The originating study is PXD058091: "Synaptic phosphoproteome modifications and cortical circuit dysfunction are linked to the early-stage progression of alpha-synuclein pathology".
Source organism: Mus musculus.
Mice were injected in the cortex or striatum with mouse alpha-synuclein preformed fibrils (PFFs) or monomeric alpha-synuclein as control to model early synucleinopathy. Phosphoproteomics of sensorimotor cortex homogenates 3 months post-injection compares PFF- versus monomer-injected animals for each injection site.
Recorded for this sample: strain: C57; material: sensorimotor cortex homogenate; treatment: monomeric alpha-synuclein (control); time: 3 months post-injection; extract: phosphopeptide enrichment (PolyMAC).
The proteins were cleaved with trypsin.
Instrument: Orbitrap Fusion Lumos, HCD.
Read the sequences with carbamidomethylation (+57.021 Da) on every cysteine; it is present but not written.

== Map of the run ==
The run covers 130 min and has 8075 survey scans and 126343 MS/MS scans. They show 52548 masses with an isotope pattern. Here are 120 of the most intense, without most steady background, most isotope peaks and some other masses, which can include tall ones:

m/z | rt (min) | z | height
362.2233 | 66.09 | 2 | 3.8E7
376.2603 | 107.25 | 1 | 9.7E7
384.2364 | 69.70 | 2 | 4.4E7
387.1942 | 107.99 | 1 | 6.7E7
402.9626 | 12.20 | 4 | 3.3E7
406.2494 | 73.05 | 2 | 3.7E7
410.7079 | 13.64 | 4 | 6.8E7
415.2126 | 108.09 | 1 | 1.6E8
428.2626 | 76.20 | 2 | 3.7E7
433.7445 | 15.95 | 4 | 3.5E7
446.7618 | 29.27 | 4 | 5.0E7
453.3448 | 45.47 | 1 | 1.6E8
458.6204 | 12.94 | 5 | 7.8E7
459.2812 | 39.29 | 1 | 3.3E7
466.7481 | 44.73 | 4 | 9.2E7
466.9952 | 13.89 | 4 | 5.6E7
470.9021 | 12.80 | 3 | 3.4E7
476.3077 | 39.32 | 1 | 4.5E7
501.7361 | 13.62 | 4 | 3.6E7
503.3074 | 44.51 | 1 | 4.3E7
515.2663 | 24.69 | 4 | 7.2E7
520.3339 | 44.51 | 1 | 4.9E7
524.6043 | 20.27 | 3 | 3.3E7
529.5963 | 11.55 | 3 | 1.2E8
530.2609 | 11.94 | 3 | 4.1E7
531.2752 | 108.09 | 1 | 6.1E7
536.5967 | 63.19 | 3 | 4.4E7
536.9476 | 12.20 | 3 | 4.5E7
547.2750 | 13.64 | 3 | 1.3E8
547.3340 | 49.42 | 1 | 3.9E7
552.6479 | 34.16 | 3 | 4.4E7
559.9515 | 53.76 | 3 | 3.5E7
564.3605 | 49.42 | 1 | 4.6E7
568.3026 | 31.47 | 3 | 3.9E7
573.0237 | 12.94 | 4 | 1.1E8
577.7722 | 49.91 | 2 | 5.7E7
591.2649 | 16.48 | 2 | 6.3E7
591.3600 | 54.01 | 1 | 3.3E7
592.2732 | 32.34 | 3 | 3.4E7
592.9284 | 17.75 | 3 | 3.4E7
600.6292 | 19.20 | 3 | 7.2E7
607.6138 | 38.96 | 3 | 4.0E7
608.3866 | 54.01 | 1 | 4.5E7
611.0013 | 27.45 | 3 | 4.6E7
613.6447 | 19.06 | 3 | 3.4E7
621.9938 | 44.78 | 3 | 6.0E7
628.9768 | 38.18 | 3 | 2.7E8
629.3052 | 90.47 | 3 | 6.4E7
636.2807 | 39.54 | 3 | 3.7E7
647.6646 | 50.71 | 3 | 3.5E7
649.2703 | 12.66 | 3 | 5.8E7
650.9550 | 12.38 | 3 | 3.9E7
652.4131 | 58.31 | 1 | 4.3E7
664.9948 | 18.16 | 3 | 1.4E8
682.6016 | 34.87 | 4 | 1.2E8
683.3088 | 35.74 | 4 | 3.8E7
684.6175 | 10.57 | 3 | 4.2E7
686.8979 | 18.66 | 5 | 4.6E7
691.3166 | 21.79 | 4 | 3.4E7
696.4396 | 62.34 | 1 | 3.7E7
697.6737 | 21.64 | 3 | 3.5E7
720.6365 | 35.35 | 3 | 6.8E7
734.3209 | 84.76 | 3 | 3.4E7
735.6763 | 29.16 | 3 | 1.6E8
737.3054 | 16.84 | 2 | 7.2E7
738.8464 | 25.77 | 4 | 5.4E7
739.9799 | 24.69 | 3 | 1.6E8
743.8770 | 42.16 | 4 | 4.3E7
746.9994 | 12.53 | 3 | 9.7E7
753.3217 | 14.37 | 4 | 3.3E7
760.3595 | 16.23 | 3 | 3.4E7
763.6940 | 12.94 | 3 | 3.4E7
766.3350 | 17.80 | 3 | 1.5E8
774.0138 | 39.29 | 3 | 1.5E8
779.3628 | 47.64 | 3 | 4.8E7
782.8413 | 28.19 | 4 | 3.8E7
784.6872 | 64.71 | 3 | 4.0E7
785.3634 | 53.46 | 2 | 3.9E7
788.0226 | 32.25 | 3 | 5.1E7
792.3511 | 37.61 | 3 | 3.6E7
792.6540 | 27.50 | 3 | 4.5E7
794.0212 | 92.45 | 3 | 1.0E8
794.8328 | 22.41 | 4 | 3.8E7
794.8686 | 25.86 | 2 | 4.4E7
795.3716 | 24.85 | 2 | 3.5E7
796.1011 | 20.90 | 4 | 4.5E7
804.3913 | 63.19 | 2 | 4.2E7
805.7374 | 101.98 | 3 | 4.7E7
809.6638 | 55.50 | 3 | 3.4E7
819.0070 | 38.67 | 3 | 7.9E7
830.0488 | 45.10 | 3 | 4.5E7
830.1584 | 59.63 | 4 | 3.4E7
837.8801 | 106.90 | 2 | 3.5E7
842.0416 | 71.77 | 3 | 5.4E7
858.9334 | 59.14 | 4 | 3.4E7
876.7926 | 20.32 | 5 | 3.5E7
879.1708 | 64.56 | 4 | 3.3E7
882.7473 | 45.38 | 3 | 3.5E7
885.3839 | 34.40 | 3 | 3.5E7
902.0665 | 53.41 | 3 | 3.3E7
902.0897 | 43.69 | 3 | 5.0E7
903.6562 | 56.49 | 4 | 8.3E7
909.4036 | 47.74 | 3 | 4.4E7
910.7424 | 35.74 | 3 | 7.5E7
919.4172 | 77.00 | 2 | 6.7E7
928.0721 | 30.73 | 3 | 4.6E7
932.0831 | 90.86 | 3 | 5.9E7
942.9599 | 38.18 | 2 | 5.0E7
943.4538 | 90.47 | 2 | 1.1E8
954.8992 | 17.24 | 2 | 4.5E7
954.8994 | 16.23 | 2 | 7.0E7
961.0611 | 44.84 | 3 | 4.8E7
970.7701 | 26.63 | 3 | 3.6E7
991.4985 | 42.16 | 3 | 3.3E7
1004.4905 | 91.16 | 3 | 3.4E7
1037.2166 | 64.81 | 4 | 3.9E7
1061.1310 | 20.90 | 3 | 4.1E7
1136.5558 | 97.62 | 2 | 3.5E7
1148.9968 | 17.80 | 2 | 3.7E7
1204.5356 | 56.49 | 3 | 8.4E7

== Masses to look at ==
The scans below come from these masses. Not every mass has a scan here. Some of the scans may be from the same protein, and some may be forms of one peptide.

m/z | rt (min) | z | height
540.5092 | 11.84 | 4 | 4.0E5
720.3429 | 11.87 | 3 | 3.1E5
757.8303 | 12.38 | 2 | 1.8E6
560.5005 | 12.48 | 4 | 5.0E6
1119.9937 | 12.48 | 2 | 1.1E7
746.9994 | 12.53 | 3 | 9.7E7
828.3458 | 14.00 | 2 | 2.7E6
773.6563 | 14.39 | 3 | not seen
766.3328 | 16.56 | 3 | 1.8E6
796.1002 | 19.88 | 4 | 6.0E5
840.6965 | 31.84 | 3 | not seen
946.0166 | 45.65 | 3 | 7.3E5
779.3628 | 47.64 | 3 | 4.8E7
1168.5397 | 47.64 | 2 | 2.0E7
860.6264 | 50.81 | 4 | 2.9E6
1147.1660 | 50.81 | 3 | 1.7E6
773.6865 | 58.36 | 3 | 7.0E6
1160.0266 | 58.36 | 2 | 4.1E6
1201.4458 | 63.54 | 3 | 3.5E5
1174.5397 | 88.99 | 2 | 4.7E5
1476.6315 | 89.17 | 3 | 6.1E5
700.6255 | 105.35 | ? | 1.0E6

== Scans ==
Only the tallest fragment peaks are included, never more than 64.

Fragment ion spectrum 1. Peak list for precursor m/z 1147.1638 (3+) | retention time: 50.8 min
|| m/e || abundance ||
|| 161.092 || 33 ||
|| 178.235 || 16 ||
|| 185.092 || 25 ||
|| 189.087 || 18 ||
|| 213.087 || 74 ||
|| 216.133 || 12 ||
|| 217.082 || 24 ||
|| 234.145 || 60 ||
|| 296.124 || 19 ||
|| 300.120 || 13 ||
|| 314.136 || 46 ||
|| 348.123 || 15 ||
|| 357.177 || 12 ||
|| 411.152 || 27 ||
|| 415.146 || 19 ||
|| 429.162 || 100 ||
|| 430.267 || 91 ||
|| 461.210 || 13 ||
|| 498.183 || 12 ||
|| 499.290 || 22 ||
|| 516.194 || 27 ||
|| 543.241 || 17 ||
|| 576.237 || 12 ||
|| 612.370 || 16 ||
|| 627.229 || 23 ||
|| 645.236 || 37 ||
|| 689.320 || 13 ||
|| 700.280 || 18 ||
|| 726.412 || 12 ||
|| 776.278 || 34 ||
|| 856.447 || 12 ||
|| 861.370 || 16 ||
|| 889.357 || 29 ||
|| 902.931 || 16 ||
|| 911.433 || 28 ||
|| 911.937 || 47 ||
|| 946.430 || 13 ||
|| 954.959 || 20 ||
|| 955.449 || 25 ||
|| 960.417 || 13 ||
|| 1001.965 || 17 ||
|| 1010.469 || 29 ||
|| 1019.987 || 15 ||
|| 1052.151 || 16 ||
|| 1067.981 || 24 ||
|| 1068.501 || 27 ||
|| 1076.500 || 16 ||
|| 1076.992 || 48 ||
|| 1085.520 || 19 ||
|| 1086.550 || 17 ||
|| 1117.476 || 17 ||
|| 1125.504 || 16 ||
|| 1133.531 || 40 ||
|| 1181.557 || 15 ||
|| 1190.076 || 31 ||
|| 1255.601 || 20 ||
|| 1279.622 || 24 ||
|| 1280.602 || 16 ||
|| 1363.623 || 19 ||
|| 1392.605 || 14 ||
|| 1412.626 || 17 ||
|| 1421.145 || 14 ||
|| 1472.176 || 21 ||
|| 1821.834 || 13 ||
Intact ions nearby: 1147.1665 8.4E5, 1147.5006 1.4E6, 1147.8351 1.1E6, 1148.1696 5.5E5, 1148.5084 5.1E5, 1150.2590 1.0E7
Ion assignments:
429.162 int(PDTD)
430.267 y4
234.145 y2
911.937 y17-H3PO4^2+i
314.136 int(PDT)
645.236 int(PDTDSE)
161.092 a2
911.433 y17-H3PO4^2
516.194 int(PDTDS)
1067.981 y19^2
1279.622 y12-H3PO4
499.290 y5-H3PO4
954.959 y18-H3PO4^2
296.124 int(PDT-H2O)
415.146 int(PSDD)
189.087 b2
543.241 int(PSDDK)
612.370 y6-H3PO4
1125.504 y20^2
1076.500 y20-H3PO4^2
348.123 int(SEM)
1821.834 y17-H3PO4
960.417 y17^2
300.120 int(SPD)
461.210 int(SEML)
216.133 y2-H2O
726.412 y7-H3PO4
357.177 int(IDQ)
Call: TSPDTDSEMLIDQSPSDDKGHTEENLS[Phospho]PVSK (0.90)
From: Soluble lamin-associated protein of 75 kDa (Fam169a, Q5XG69)

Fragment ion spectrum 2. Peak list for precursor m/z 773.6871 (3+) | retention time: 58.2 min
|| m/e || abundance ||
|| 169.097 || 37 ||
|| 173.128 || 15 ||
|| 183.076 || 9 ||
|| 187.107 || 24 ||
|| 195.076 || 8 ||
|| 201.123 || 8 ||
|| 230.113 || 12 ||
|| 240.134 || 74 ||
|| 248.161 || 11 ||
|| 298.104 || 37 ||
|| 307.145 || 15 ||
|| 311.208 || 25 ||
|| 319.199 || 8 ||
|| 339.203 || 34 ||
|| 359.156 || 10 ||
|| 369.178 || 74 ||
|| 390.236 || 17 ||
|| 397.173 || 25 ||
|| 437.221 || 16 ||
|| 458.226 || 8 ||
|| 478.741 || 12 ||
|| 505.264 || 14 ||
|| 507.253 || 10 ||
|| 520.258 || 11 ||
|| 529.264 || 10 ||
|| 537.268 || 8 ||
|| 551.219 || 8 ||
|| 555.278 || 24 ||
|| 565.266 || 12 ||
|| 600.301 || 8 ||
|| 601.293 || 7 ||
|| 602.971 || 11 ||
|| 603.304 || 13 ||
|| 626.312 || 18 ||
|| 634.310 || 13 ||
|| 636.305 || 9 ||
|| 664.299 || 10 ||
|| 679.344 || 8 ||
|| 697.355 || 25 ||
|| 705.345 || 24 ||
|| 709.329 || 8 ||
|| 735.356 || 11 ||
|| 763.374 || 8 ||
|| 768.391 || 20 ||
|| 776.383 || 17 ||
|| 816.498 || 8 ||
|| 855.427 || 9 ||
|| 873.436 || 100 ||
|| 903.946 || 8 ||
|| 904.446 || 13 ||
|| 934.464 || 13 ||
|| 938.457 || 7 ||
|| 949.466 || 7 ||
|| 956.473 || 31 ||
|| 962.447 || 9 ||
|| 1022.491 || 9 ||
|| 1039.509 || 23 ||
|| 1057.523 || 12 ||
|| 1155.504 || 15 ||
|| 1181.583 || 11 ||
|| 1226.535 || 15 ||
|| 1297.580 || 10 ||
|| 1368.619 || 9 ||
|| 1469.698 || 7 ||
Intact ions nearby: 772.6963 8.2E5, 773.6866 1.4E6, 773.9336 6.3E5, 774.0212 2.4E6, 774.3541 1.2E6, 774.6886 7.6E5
Ion assignments:
873.436 y9
240.134 int(PAA)
369.178 a4
169.097 int(PA)
298.104 b3
339.203 int(VPAA)
956.473 y10-H3PO4
397.173 b4
555.278 int(PAAVTD)
705.345 y7
187.107 y4-NH3^2
776.383 y8
390.236 y4
437.221 y9^2
1155.504 y11
173.128 int(VT-CO)
1226.535 y12
505.264 y5
634.310 y6
1057.523 y11-H3PO4
478.741 y10-H3PO4^2
565.266 b6
248.161 y2
359.156 int(TDAA)
529.264 y11-H3PO4^2
1297.580 y13
636.305 b7
1022.491 b11
855.427 y9-H2O
183.076 b2
1368.619 y14
537.268 a6
600.301 y13-H3PO4^2
319.199 y3
201.123 int(VT)
Call: [Gln->pyro-Glu]-QADVPAAVTDAAATT[Phospho]PAAEDAATK (0.98)
From: Neuromodulin (Gap43, P06837)

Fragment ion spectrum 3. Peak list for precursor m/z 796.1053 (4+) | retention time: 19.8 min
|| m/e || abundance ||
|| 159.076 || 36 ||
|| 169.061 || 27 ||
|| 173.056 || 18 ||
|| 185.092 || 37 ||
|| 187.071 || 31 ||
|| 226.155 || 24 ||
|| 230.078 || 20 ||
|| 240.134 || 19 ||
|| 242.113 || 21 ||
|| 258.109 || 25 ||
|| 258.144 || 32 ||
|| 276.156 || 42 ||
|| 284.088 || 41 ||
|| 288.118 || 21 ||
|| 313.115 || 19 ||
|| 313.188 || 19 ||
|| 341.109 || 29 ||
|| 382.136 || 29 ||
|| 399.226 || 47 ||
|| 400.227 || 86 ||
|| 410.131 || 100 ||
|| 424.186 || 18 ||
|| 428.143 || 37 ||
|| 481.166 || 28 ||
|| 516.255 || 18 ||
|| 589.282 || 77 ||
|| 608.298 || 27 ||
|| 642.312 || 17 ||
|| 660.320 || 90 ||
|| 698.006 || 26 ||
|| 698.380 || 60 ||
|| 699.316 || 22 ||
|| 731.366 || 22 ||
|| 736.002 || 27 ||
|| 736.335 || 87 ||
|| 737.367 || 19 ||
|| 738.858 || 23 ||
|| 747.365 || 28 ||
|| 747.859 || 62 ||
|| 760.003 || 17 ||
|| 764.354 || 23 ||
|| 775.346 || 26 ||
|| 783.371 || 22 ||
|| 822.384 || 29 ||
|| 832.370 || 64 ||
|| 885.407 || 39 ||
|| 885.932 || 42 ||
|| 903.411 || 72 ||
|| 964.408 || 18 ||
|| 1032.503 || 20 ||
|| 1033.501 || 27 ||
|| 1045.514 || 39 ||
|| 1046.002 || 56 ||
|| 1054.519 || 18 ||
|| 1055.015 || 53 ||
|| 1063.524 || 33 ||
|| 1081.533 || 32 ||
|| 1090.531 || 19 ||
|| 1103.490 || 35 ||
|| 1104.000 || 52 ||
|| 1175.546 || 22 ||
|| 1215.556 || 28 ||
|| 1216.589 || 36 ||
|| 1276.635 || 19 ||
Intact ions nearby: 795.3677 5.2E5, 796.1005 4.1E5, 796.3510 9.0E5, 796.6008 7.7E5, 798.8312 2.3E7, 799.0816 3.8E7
Ion assignments:
660.320 y6
589.282 y5
903.411 y9
832.370 y8
1104.000 y21^2+i
276.156 y2
284.088 b3-H2O
885.407 y9-H2O
428.143 b5-H2O
159.076 a2
1103.490 y21^2
258.144 y2-H2O
187.071 b2
341.109 b4-H2O
608.298 y12^2
169.061 b2-H2O
736.002 y21^3
775.346 y7
258.109 int(DAA)
764.354 y15-NH3^2
783.371 y23^3
288.118 int(TDA)
230.078 int(GDG)
313.188 int(PSK)
240.134 int(AAP)
1054.519 y21-H3PO4^2
516.255 y10^2
642.312 y6-H2O
Call: EGDGSATTDAAPATS[Phospho]PKAEEPSKAGDAPSEEK (0.60); alternatively EGDGSATTDAAPAT[Phospho]SPKAEEPSKAGDAPSEEK (0.10); alternatively EGDGSATT[Phospho]DAAPATSPKAEEPSKAGDAPSEEK (0.05); alternatively EGDGSAT[Phospho]TDAAPATSPKAEEPSKAGDAPSEEK (0.05)
From: Neuromodulin (Gap43, P06837)

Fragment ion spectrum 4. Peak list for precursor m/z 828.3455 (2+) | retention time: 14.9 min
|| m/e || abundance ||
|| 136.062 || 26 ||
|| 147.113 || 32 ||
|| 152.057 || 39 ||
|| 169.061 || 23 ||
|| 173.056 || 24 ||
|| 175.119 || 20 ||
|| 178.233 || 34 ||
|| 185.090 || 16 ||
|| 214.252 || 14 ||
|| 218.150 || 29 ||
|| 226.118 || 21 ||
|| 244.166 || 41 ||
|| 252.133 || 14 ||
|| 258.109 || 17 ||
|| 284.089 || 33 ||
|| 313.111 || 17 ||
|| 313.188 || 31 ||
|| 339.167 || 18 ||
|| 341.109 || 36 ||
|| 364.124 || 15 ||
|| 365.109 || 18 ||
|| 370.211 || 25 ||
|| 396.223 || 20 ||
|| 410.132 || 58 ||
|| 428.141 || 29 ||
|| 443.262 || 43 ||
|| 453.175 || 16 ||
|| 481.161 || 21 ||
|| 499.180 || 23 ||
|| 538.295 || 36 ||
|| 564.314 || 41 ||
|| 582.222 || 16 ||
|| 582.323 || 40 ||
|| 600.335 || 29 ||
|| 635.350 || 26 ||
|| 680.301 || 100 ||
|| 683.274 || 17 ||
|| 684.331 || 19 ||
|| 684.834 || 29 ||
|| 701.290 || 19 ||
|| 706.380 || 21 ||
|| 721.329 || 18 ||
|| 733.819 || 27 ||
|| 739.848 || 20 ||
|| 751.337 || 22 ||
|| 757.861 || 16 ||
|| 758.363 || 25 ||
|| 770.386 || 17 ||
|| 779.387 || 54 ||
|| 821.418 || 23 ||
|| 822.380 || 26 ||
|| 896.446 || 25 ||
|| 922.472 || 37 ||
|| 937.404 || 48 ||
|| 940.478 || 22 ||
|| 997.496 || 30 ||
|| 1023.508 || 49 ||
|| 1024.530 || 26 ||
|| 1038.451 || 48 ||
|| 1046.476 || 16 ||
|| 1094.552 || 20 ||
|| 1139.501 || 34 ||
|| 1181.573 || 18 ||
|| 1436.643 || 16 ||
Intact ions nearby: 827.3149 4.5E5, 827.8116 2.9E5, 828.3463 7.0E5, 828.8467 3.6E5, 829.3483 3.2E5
Ion assignments:
680.301 y6
937.404 y9
1038.451 y10
244.166 y2
582.323 y6-H3PO4
341.109 b4-H2O
1139.501 y11
284.089 b3-H2O
147.113 y1
313.188 y3-H3PO4
428.141 b5-H2O
822.380 y8
499.180 b6-H2O
169.061 b2-H2O
940.478 y10-H3PO4
751.337 y7
258.109 int(DAA)
Call: EGDGSATTDAAPATS[Phospho]PK (0.98)
From: Neuromodulin (Gap43, P06837)

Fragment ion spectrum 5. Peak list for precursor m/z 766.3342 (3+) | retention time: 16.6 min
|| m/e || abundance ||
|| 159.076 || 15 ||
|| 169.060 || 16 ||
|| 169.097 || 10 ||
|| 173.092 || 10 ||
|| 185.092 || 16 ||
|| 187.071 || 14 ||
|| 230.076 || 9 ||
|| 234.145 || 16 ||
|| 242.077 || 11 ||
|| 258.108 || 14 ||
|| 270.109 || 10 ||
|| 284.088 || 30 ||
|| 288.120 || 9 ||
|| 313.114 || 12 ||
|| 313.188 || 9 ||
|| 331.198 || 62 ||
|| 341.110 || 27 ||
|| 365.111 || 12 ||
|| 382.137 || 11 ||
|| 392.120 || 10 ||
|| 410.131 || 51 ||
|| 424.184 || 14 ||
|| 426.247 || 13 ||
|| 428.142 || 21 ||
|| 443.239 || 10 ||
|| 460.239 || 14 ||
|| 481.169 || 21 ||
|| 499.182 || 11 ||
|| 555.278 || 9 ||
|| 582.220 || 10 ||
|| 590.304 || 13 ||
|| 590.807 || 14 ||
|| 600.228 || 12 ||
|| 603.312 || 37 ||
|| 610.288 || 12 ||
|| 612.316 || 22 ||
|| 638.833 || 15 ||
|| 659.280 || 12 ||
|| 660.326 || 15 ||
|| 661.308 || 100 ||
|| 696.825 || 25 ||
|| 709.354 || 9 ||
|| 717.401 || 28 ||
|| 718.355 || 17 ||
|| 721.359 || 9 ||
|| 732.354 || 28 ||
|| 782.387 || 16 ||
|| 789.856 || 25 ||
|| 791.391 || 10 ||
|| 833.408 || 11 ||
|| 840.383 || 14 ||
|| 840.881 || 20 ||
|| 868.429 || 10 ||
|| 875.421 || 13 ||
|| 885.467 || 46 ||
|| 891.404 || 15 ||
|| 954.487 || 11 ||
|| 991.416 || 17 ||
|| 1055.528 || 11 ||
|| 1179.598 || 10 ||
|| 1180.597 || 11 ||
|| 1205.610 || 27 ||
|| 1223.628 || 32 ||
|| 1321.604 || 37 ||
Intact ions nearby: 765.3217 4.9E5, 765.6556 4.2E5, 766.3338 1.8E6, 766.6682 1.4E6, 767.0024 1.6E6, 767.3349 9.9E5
Ion assignments:
661.308 y12^2
331.198 y3
885.467 y8
1321.604 y12
1223.628 y12-H3PO4
284.088 b3-H2O
732.354 y14^2
341.110 b4-H2O
696.825 y13^2
789.856 y15^2
612.316 y12-H3PO4^2
428.142 b5-H2O
840.881 y16^2+i
169.060 b2-H2O
234.145 y2
185.092 int(PS)
660.326 y6
159.076 a2
258.108 int(DAA)
187.071 b2
840.383 y16^2
460.239 y4
600.228 b7-H2O
499.182 b6-H2O
1055.528 y10-H3PO4
954.487 y9-H3PO4
169.097 int(AP)
173.092 int(AT)
443.239 y8^2
270.109 int(TDA-H2O)
791.391 y16-H3PO4^2
313.188 y3-H2O
555.278 int(PKAEE)
288.120 int(TDA)
230.076 int(GDG)
Call: EGDGSATTDAAPATS[Phospho]PKAEEPSK (0.95)
From: Neuromodulin (Gap43, P06837)

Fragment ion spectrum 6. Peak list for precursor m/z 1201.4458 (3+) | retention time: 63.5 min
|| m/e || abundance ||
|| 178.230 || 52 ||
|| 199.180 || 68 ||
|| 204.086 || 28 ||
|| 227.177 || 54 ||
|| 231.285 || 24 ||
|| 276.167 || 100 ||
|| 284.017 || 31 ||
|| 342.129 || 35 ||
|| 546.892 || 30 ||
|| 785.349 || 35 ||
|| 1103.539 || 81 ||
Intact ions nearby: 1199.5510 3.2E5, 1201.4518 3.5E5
Ion assignments: none
Call: no peptide assigned

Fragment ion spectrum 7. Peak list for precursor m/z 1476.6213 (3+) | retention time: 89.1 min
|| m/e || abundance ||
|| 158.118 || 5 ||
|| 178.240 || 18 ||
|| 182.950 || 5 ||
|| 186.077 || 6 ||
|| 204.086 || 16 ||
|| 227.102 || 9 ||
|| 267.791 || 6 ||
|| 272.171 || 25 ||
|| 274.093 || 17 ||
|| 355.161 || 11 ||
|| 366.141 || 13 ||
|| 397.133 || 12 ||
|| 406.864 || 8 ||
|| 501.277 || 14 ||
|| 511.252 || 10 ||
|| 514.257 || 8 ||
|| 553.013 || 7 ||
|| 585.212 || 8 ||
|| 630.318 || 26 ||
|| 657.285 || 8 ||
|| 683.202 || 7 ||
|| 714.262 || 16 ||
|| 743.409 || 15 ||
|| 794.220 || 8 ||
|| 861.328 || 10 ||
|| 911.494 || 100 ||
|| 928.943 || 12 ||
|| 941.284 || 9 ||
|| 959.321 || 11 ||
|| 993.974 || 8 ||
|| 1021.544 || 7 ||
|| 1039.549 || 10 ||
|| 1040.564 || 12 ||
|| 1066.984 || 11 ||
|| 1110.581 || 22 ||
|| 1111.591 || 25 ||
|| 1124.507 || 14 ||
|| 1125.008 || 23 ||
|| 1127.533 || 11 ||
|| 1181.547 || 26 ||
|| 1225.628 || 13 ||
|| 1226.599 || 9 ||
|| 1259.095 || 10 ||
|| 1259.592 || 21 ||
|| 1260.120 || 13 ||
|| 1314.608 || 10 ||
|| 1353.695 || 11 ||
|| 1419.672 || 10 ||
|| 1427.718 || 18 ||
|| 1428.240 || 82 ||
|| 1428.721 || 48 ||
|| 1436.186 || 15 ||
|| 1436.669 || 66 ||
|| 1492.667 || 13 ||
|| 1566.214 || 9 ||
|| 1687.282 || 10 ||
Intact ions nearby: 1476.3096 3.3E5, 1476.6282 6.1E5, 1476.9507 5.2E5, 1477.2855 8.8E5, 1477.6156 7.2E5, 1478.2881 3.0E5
Ion assignments:
911.494 y8
630.318 y5
1111.591 y10+i
272.171 y2
1125.008 y20^2+i
1110.581 y10
1259.592 y23^2+i
1436.186 y26^2
743.409 y6
501.277 y4
1124.507 y20^2
1225.628 y11
928.943 y17^2
355.161 int(PEQ)
1066.984 y19^2
1353.695 y12
959.321 b8-H3PO4
1039.549 y9
1259.095 y23^2
1314.608 y24-NH3^2
511.252 int(PEQGV)
1021.544 y9-H2O
683.202 b6-H3PO4
Call: TSES[Phospho]S[Phospho]EEFLEEEPEQGVIDFEDESGDKDAQPALETQPR (0.20); alternatively TS[Phospho]ESS[Phospho]EEFLEEEPEQGVIDFEDESGDKDAQPALETQPR (0.20); alternatively TS[Phospho]ES[Phospho]SEEFLEEEPEQGVIDFEDESGDKDAQPALETQPR (0.15); alternatively T[Phospho]SESS[Phospho]EEFLEEEPEQGVIDFEDESGDKDAQPALETQPR (0.10)
From: Soluble lamin-associated protein of 75 kDa (Fam169a, Q5XG69), if the peptide is right

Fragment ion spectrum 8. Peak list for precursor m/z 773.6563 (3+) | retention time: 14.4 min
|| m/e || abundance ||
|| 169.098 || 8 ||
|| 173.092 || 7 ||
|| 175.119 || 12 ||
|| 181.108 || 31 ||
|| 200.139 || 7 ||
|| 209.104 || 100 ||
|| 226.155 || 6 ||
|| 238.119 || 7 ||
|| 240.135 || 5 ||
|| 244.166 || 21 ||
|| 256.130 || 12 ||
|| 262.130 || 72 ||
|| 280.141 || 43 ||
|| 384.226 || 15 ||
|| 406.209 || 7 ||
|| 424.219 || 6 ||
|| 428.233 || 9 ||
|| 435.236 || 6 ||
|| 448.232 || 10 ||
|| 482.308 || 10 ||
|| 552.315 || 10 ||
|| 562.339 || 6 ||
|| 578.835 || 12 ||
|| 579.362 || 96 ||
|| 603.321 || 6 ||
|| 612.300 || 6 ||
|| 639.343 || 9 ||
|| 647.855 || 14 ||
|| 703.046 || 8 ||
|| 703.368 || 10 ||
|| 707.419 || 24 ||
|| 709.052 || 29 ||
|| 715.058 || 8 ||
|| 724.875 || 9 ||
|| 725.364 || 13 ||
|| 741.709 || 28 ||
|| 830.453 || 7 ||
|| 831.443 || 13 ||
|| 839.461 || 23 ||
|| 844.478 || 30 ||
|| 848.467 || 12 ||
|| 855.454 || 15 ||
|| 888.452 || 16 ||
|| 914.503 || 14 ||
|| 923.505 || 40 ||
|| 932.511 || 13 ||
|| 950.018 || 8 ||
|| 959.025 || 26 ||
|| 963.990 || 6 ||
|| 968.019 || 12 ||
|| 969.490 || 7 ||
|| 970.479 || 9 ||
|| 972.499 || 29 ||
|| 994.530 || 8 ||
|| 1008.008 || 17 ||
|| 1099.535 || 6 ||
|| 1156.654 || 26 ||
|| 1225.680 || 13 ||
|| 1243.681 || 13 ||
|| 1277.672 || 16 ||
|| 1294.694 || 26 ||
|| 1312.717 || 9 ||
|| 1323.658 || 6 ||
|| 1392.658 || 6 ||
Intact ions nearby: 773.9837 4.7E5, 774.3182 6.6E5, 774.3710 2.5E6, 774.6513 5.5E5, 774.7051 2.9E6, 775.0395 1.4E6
Ion assignments:
244.166 y2
855.454 y8
256.130 b3-H2O
428.233 y8^2
970.479 y9
173.092 b2
1099.535 y10
226.155 y2-H2O
Call: ATTDNS[Phospho]PS[Phospho]SKAEDGPAKEEPK (0.30); alternatively ATTDNS[Phospho]PSS[Phospho]KAEDGPAKEEPK (0.25); alternatively ATT[Phospho]DNS[Phospho]PSSKAEDGPAKEEPK (0.20); alternatively ATTDNSPS[Phospho]S[Phospho]KAEDGPAKEEPK (0.10)
From: Neuromodulin (Gap43, P06837)

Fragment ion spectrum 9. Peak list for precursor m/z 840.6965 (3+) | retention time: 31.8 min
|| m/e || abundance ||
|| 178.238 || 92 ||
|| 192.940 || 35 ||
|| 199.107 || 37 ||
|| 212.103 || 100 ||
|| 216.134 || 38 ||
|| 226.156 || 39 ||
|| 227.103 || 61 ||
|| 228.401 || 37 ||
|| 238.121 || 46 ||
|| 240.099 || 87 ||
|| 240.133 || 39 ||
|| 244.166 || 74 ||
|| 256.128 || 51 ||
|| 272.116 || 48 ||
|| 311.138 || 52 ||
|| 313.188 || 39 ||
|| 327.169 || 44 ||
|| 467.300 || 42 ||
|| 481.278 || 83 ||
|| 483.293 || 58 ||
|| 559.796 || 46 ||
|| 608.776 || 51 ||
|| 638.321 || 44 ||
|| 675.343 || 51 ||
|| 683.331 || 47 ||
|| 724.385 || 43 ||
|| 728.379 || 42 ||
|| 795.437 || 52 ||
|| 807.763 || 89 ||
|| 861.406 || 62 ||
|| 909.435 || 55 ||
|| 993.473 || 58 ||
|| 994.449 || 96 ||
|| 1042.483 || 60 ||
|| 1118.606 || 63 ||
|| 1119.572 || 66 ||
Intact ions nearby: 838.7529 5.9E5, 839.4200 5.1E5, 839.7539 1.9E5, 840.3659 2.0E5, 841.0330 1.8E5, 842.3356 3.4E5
Ion assignments:
861.406 y8
1042.483 b9
675.343 y6
216.134 y4^2
Call: IGKHFQDSEFSS[Phospho]SQGEDENVAK at M+1 (0.20); alternatively IGKHFQDSEFSSS[Phospho]QGEDENVAK at M+1 (0.15); alternatively IGKHFQDSEFS[Phospho]SSQGEDENVAK at M+1 (0.10)
From: Soluble lamin-associated protein of 75 kDa (Fam169a, Q5XG69), if the peptide is right

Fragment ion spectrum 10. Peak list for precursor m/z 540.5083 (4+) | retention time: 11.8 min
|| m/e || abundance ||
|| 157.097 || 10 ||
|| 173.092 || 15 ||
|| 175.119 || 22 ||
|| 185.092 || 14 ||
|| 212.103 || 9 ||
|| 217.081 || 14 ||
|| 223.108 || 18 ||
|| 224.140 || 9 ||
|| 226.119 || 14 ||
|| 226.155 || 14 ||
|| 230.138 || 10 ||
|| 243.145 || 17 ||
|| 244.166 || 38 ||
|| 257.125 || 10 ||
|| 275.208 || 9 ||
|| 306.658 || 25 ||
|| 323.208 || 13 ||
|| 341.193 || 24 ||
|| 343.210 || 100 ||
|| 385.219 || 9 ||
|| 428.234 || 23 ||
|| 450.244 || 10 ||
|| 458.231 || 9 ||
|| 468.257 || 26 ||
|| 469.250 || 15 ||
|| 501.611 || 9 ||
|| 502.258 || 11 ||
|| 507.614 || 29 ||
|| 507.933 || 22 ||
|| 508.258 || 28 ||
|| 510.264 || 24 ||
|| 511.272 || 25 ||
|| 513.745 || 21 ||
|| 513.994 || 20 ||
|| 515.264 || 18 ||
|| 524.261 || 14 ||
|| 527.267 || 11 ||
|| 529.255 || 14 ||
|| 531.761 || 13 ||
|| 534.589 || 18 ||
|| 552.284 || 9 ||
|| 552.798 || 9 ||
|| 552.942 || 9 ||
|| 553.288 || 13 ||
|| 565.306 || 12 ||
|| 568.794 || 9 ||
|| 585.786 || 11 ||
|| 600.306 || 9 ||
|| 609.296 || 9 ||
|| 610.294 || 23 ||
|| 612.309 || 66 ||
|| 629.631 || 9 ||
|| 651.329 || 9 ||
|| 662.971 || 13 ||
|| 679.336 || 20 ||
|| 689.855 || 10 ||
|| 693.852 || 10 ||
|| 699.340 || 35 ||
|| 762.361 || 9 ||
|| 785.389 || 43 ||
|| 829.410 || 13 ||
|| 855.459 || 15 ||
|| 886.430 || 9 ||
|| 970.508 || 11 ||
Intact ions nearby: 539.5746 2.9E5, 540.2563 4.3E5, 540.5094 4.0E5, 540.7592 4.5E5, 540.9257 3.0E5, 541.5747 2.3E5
Ion assignments:
785.389 y15^2
244.166 y2
428.234 y8^2
173.092 b2
855.459 y8
226.155 y2-H2O
585.786 y11^2
552.942 y16^3
Call: ATTDNSPSSKAEDGPAKEEPK (0.90)
From: Neuromodulin (Gap43, P06837)

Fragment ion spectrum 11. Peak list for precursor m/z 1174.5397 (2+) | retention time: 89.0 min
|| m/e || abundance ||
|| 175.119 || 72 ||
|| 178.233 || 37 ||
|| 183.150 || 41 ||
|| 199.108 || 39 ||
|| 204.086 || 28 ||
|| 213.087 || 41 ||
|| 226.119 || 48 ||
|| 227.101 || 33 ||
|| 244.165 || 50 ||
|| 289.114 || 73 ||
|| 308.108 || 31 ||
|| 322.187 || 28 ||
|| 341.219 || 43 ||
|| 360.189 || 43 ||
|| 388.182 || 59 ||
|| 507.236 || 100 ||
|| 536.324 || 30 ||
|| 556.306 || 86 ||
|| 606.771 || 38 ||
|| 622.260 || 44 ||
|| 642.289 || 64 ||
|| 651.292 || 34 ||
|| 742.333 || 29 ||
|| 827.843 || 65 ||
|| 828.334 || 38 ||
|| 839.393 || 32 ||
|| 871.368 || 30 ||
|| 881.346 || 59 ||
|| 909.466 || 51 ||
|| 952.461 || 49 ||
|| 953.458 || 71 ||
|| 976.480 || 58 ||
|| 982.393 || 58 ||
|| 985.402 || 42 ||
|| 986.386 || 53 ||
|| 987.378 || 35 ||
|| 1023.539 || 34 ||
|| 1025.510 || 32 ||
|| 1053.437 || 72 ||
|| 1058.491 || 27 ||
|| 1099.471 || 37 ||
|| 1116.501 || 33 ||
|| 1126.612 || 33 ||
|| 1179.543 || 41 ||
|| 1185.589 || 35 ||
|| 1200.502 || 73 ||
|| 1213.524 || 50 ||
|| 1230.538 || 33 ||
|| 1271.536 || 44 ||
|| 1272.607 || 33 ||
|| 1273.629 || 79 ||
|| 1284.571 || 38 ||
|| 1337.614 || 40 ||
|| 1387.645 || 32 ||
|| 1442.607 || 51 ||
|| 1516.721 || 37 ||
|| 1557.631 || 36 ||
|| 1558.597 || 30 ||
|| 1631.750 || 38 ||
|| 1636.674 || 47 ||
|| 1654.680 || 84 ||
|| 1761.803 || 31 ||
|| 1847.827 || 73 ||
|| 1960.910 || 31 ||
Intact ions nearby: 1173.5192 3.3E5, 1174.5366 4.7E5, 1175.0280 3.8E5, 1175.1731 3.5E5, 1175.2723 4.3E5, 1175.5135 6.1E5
Ion assignments:
1273.629 y10
289.114 b3
1847.827 y15
175.119 y1
388.182 b4
360.189 a4
1631.750 y13
1516.721 y12
1023.539 y8
1960.910 y16
536.324 y4
322.187 y2
Call: SSNVLSEDQDSYLCN[Deamidated]VTLFR (0.65)
From: V-type proton ATPase subunit C 1 (Atp6v1c1, Q9Z1G3), if the peptide is right

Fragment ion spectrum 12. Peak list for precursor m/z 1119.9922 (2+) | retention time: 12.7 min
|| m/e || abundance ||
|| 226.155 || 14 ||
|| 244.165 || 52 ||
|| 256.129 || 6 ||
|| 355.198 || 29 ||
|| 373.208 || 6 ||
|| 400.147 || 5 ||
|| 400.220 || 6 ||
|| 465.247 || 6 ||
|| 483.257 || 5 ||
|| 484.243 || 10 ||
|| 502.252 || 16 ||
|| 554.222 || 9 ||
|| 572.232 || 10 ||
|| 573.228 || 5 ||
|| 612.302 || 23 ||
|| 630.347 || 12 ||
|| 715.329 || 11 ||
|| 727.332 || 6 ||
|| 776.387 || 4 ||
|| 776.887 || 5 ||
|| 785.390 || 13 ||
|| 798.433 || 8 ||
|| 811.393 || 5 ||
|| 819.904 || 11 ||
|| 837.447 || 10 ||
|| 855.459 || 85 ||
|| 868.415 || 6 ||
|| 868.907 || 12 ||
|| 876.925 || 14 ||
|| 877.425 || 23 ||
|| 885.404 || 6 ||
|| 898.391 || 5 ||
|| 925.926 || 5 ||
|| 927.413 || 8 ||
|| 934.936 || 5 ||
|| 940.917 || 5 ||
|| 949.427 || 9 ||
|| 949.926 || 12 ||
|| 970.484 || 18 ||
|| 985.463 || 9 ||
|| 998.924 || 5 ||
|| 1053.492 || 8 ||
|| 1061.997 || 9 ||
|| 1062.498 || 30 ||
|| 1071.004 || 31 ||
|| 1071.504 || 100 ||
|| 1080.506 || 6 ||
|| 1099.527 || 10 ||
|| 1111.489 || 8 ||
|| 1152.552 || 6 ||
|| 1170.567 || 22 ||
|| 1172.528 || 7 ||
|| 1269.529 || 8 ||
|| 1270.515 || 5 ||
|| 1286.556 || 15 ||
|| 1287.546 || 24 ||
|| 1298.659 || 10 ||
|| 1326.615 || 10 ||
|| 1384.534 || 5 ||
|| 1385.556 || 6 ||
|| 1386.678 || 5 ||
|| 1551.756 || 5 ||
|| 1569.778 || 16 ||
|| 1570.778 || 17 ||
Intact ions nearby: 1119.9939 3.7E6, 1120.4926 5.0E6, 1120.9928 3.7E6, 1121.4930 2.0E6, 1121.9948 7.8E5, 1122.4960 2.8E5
Relative to scan 10, the neutral mass is about 79.97 Da heavier. Shared peaks include that scan's y2, y8 and y15^2.
Ion assignments:
855.459 y8
244.165 y2
1071.004 precursor-H3PO4^2
355.198 y3-H2O
877.425 y17-H3PO4^2+i
1170.567 y11
970.484 y9
1570.778 y15+i
502.252 y4
1569.778 y15
1286.556 b13-H3PO4
226.155 y2-H2O
876.925 y17-H3PO4^2
785.390 y15^2
949.926 b19-H3PO4^2+i
630.347 y5
819.904 y16-H3PO4^2
1099.527 y10
484.243 y4-H2O
837.447 y8-H2O
572.232 b6-H3PO4
1298.659 y12
949.427 b19-H3PO4^2
1111.489 precursor-NH3^2
798.433 y7
373.208 y3
400.220 int(PSSK)
256.129 b3-H2O
1152.552 y11-H2O
1384.534 b13
1551.756 y15-H2O
776.887 y15-H2O^2+i
776.387 y15-H2O^2
Call: ATTDNS[Phospho]PSSKAEDGPAKEEPK (0.99)
From: Neuromodulin (Gap43, P06837)

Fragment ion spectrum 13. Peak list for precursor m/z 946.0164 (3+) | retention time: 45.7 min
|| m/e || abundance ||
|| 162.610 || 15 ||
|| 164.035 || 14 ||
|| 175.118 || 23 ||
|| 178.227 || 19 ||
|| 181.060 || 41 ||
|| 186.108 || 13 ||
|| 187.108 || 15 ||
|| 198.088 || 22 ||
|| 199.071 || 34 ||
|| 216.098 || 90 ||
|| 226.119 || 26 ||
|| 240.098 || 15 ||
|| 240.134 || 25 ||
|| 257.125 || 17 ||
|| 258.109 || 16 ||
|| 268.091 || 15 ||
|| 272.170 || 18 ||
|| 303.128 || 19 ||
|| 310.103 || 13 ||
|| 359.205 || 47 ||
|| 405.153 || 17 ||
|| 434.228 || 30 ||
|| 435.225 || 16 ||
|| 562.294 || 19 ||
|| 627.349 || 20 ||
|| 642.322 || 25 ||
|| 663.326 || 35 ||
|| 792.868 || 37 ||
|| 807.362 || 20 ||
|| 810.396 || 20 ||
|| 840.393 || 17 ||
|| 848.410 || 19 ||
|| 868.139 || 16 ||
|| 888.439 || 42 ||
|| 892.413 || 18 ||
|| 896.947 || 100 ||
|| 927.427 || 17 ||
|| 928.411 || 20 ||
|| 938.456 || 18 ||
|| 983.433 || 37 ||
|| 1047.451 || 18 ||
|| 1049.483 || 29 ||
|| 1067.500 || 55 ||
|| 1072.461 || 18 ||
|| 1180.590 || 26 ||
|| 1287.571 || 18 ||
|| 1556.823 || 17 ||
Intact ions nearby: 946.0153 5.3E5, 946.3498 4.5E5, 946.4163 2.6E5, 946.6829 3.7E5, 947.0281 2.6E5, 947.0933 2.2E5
Ion assignments:
216.098 b2
1067.500 y9
663.326 y6
199.071 b2-NH3
434.228 y4
1049.483 y9-H2O
1180.590 y10
198.088 b2-H2O
810.396 y7
562.294 y5
303.128 b3
938.456 y8
Call: SQSEEQS[Phospho]EAS[Phospho]S[Phospho]EHLEQFTQSAEK (0.50); alternatively SQS[Phospho]EEQS[Phospho]EASS[Phospho]EHLEQFTQSAEK (0.10); alternatively SQS[Phospho]EEQS[Phospho]EAS[Phospho]SEHLEQFTQSAEK (0.10); alternatively SQS[Phospho]EEQSEAS[Phospho]S[Phospho]EHLEQFTQSAEK (0.10)
From: Soluble lamin-associated protein of 75 kDa (Fam169a, Q5XG69), if the peptide is right

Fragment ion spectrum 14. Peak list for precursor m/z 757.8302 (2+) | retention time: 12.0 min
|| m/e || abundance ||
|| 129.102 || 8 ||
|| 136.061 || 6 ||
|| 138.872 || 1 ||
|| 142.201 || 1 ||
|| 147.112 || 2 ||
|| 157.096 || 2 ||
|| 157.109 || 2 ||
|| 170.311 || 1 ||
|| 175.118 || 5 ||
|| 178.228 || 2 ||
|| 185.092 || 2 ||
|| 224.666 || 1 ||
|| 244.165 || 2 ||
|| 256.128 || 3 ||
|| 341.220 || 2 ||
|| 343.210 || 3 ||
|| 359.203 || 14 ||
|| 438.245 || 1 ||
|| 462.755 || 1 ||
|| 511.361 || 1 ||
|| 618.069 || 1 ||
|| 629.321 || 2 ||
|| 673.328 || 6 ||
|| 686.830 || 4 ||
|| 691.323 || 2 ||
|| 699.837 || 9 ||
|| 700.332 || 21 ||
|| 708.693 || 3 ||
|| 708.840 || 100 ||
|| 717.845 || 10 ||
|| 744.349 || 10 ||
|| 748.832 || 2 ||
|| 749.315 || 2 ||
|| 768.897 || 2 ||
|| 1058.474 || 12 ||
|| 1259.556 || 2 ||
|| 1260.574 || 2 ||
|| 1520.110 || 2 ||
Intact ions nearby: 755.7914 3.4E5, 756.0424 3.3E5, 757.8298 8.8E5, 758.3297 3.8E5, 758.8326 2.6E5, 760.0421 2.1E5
Ion assignments:
708.840 precursor-H3PO4^2
359.203 y3
1058.474 b10-H3PO4
744.349 b6
673.328 y7-H3PO4
175.118 y1
748.832 precursor-H2O^2
185.092 int(PS)
629.321 b5
1260.574 y12-H3PO4
157.109 y1-H2O
157.096 int(PS-CO)
749.315 precursor-NH3^2
Call: RLETEDTSGS[Phospho]PSR (0.70); alternatively RLETEDTS[Phospho]GSPSR (0.10); alternatively RLETEDT[Phospho]SGSPSR (0.10)
From: Lamin-B2 (Lmnb2, P21619)

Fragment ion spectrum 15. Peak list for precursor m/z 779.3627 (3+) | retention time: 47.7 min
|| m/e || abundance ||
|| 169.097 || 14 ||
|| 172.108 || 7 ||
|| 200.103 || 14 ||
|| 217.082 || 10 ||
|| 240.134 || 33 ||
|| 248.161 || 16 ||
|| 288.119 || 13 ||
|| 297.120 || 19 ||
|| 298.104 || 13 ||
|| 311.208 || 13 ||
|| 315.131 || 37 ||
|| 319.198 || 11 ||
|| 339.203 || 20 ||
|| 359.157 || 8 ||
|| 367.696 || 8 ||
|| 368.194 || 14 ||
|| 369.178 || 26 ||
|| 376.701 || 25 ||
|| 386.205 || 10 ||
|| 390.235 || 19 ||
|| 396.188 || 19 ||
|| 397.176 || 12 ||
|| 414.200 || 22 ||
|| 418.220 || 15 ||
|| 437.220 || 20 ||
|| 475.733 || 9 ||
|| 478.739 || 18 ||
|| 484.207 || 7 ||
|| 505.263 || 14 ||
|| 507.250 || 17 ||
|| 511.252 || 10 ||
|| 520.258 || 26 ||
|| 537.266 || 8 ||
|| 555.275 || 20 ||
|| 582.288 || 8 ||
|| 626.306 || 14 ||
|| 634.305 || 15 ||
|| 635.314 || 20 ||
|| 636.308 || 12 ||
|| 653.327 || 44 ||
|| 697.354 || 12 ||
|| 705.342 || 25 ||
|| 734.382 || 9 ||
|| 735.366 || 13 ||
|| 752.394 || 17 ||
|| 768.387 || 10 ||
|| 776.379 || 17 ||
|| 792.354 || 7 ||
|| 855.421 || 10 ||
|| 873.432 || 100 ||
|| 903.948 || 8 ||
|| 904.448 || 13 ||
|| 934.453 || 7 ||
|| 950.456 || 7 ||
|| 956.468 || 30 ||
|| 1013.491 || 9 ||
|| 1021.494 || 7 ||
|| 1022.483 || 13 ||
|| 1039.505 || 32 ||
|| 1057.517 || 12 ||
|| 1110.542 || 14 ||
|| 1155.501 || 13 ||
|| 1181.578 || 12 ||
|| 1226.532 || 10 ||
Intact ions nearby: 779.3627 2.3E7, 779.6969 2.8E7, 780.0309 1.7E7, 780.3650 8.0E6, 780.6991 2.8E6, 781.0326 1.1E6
Compared with scan 2, this peptide measures about 17.03 Da heavier. The peaks in common include scan 2's y5, y6, y7, y8, y9, y9^2, y11 and y12. Moved by the same mass: that scan's b2 to 200.103, b3 to 315.131, b4 to 414.200, b6 to 582.288, b7 to 653.327.
Ion assignments:
873.432 y9
653.327 b7
315.131 b3
240.134 int(PAA)
1039.505 b11
956.468 y10-H3PO4
369.178 int(PAAE)
705.342 y7
414.200 b4
555.275 int(PAAVTD)
437.220 y9^2
635.314 b7-H2O
339.203 int(VPAA)
390.235 y4
297.120 b3-H2O
396.188 b4-H2O
478.739 y10-H3PO4^2
752.394 b8
776.379 y8
248.161 y2
634.305 y6
200.103 b2
1110.542 b12
169.097 int(PA)
505.263 y5
1155.501 y11
1022.483 b11-NH3
735.366 b8-NH3
288.119 int(TDA)
298.104 b3-NH3
1181.578 b13
1057.517 y11-H3PO4
397.176 b4-NH3
319.198 y3
511.252 b5
217.082 int(TD)
1226.532 y12
386.205 a4
855.421 y9-H2O
734.382 b8-H2O
359.157 int(TDAA)
582.288 b6
950.456 b10-H2O
172.108 a2
484.207 int(PAAED)
1021.494 b11-H2O
Call: QADVPAAVTDAAATT[Phospho]PAAEDAATK (0.98)
From: Neuromodulin (Gap43, P06837)

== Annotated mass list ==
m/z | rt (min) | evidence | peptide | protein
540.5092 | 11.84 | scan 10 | ATTDNSPSSKAEDGPAKEEPK | Gap43
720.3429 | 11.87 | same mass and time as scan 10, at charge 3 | ATTDNSPSSKAEDGPAKEEPK | Gap43
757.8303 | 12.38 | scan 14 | RLETEDTSGS[Phospho]PSR (site uncertain) | Lmnb2
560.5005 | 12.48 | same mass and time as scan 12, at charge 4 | ATTDNS[Phospho]PSSKAEDGPAKEEPK | Gap43
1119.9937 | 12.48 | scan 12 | ATTDNS[Phospho]PSSKAEDGPAKEEPK | Gap43
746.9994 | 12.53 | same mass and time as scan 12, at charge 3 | ATTDNS[Phospho]PSSKAEDGPAKEEPK | Gap43
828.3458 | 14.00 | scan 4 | EGDGSATTDAAPATS[Phospho]PK | Gap43
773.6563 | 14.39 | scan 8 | ATTDNS[Phospho]PS[Phospho]SKAEDGPAKEEPK (site uncertain) | Gap43
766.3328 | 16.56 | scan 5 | EGDGSATTDAAPATS[Phospho]PKAEEPSK | Gap43
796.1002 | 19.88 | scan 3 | EGDGSATTDAAPATS[Phospho]PKAEEPSKAGDAPSEEK (site uncertain) | Gap43
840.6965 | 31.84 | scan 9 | IGKHFQDSEFSS[Phospho]SQGEDENVAK at M+1 (only a guess) | Fam169a, if the peptide is right
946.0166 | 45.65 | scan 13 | SQSEEQS[Phospho]EAS[Phospho]S[Phospho]EHLEQFTQSAEK (only a guess) | Fam169a, if the peptide is right
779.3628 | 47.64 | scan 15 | QADVPAAVTDAAATT[Phospho]PAAEDAATK | Gap43
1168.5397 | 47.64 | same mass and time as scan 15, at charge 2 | QADVPAAVTDAAATT[Phospho]PAAEDAATK | Gap43
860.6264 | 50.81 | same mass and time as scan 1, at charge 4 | TSPDTDSEMLIDQSPSDDKGHTEENLS[Phospho]PVSK | Fam169a
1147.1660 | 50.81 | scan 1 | TSPDTDSEMLIDQSPSDDKGHTEENLS[Phospho]PVSK | Fam169a
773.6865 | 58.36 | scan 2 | [Gln->pyro-Glu]-QADVPAAVTDAAATT[Phospho]PAAEDAATK | Gap43
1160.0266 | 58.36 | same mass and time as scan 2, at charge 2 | [Gln->pyro-Glu]-QADVPAAVTDAAATT[Phospho]PAAEDAATK | Gap43
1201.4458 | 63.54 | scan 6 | no label | -
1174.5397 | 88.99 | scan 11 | SSNVLSEDQDSYLCN[Deamidated]VTLFR (uncertain) | Atp6v1c1, if the peptide is right
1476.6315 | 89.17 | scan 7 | TSES[Phospho]S[Phospho]EEFLEEEPEQGVIDFEDESGDKDAQPALETQPR (only a guess) | Fam169a, if the peptide is right
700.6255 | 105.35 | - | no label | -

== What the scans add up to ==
- Scans 2, 3, 4, 5, 8, 10, 12 and 15: 5 peptides of Neuromodulin (Gap43, P06837). These scans cover residues 82-113 and 137-181 of its 227 residues.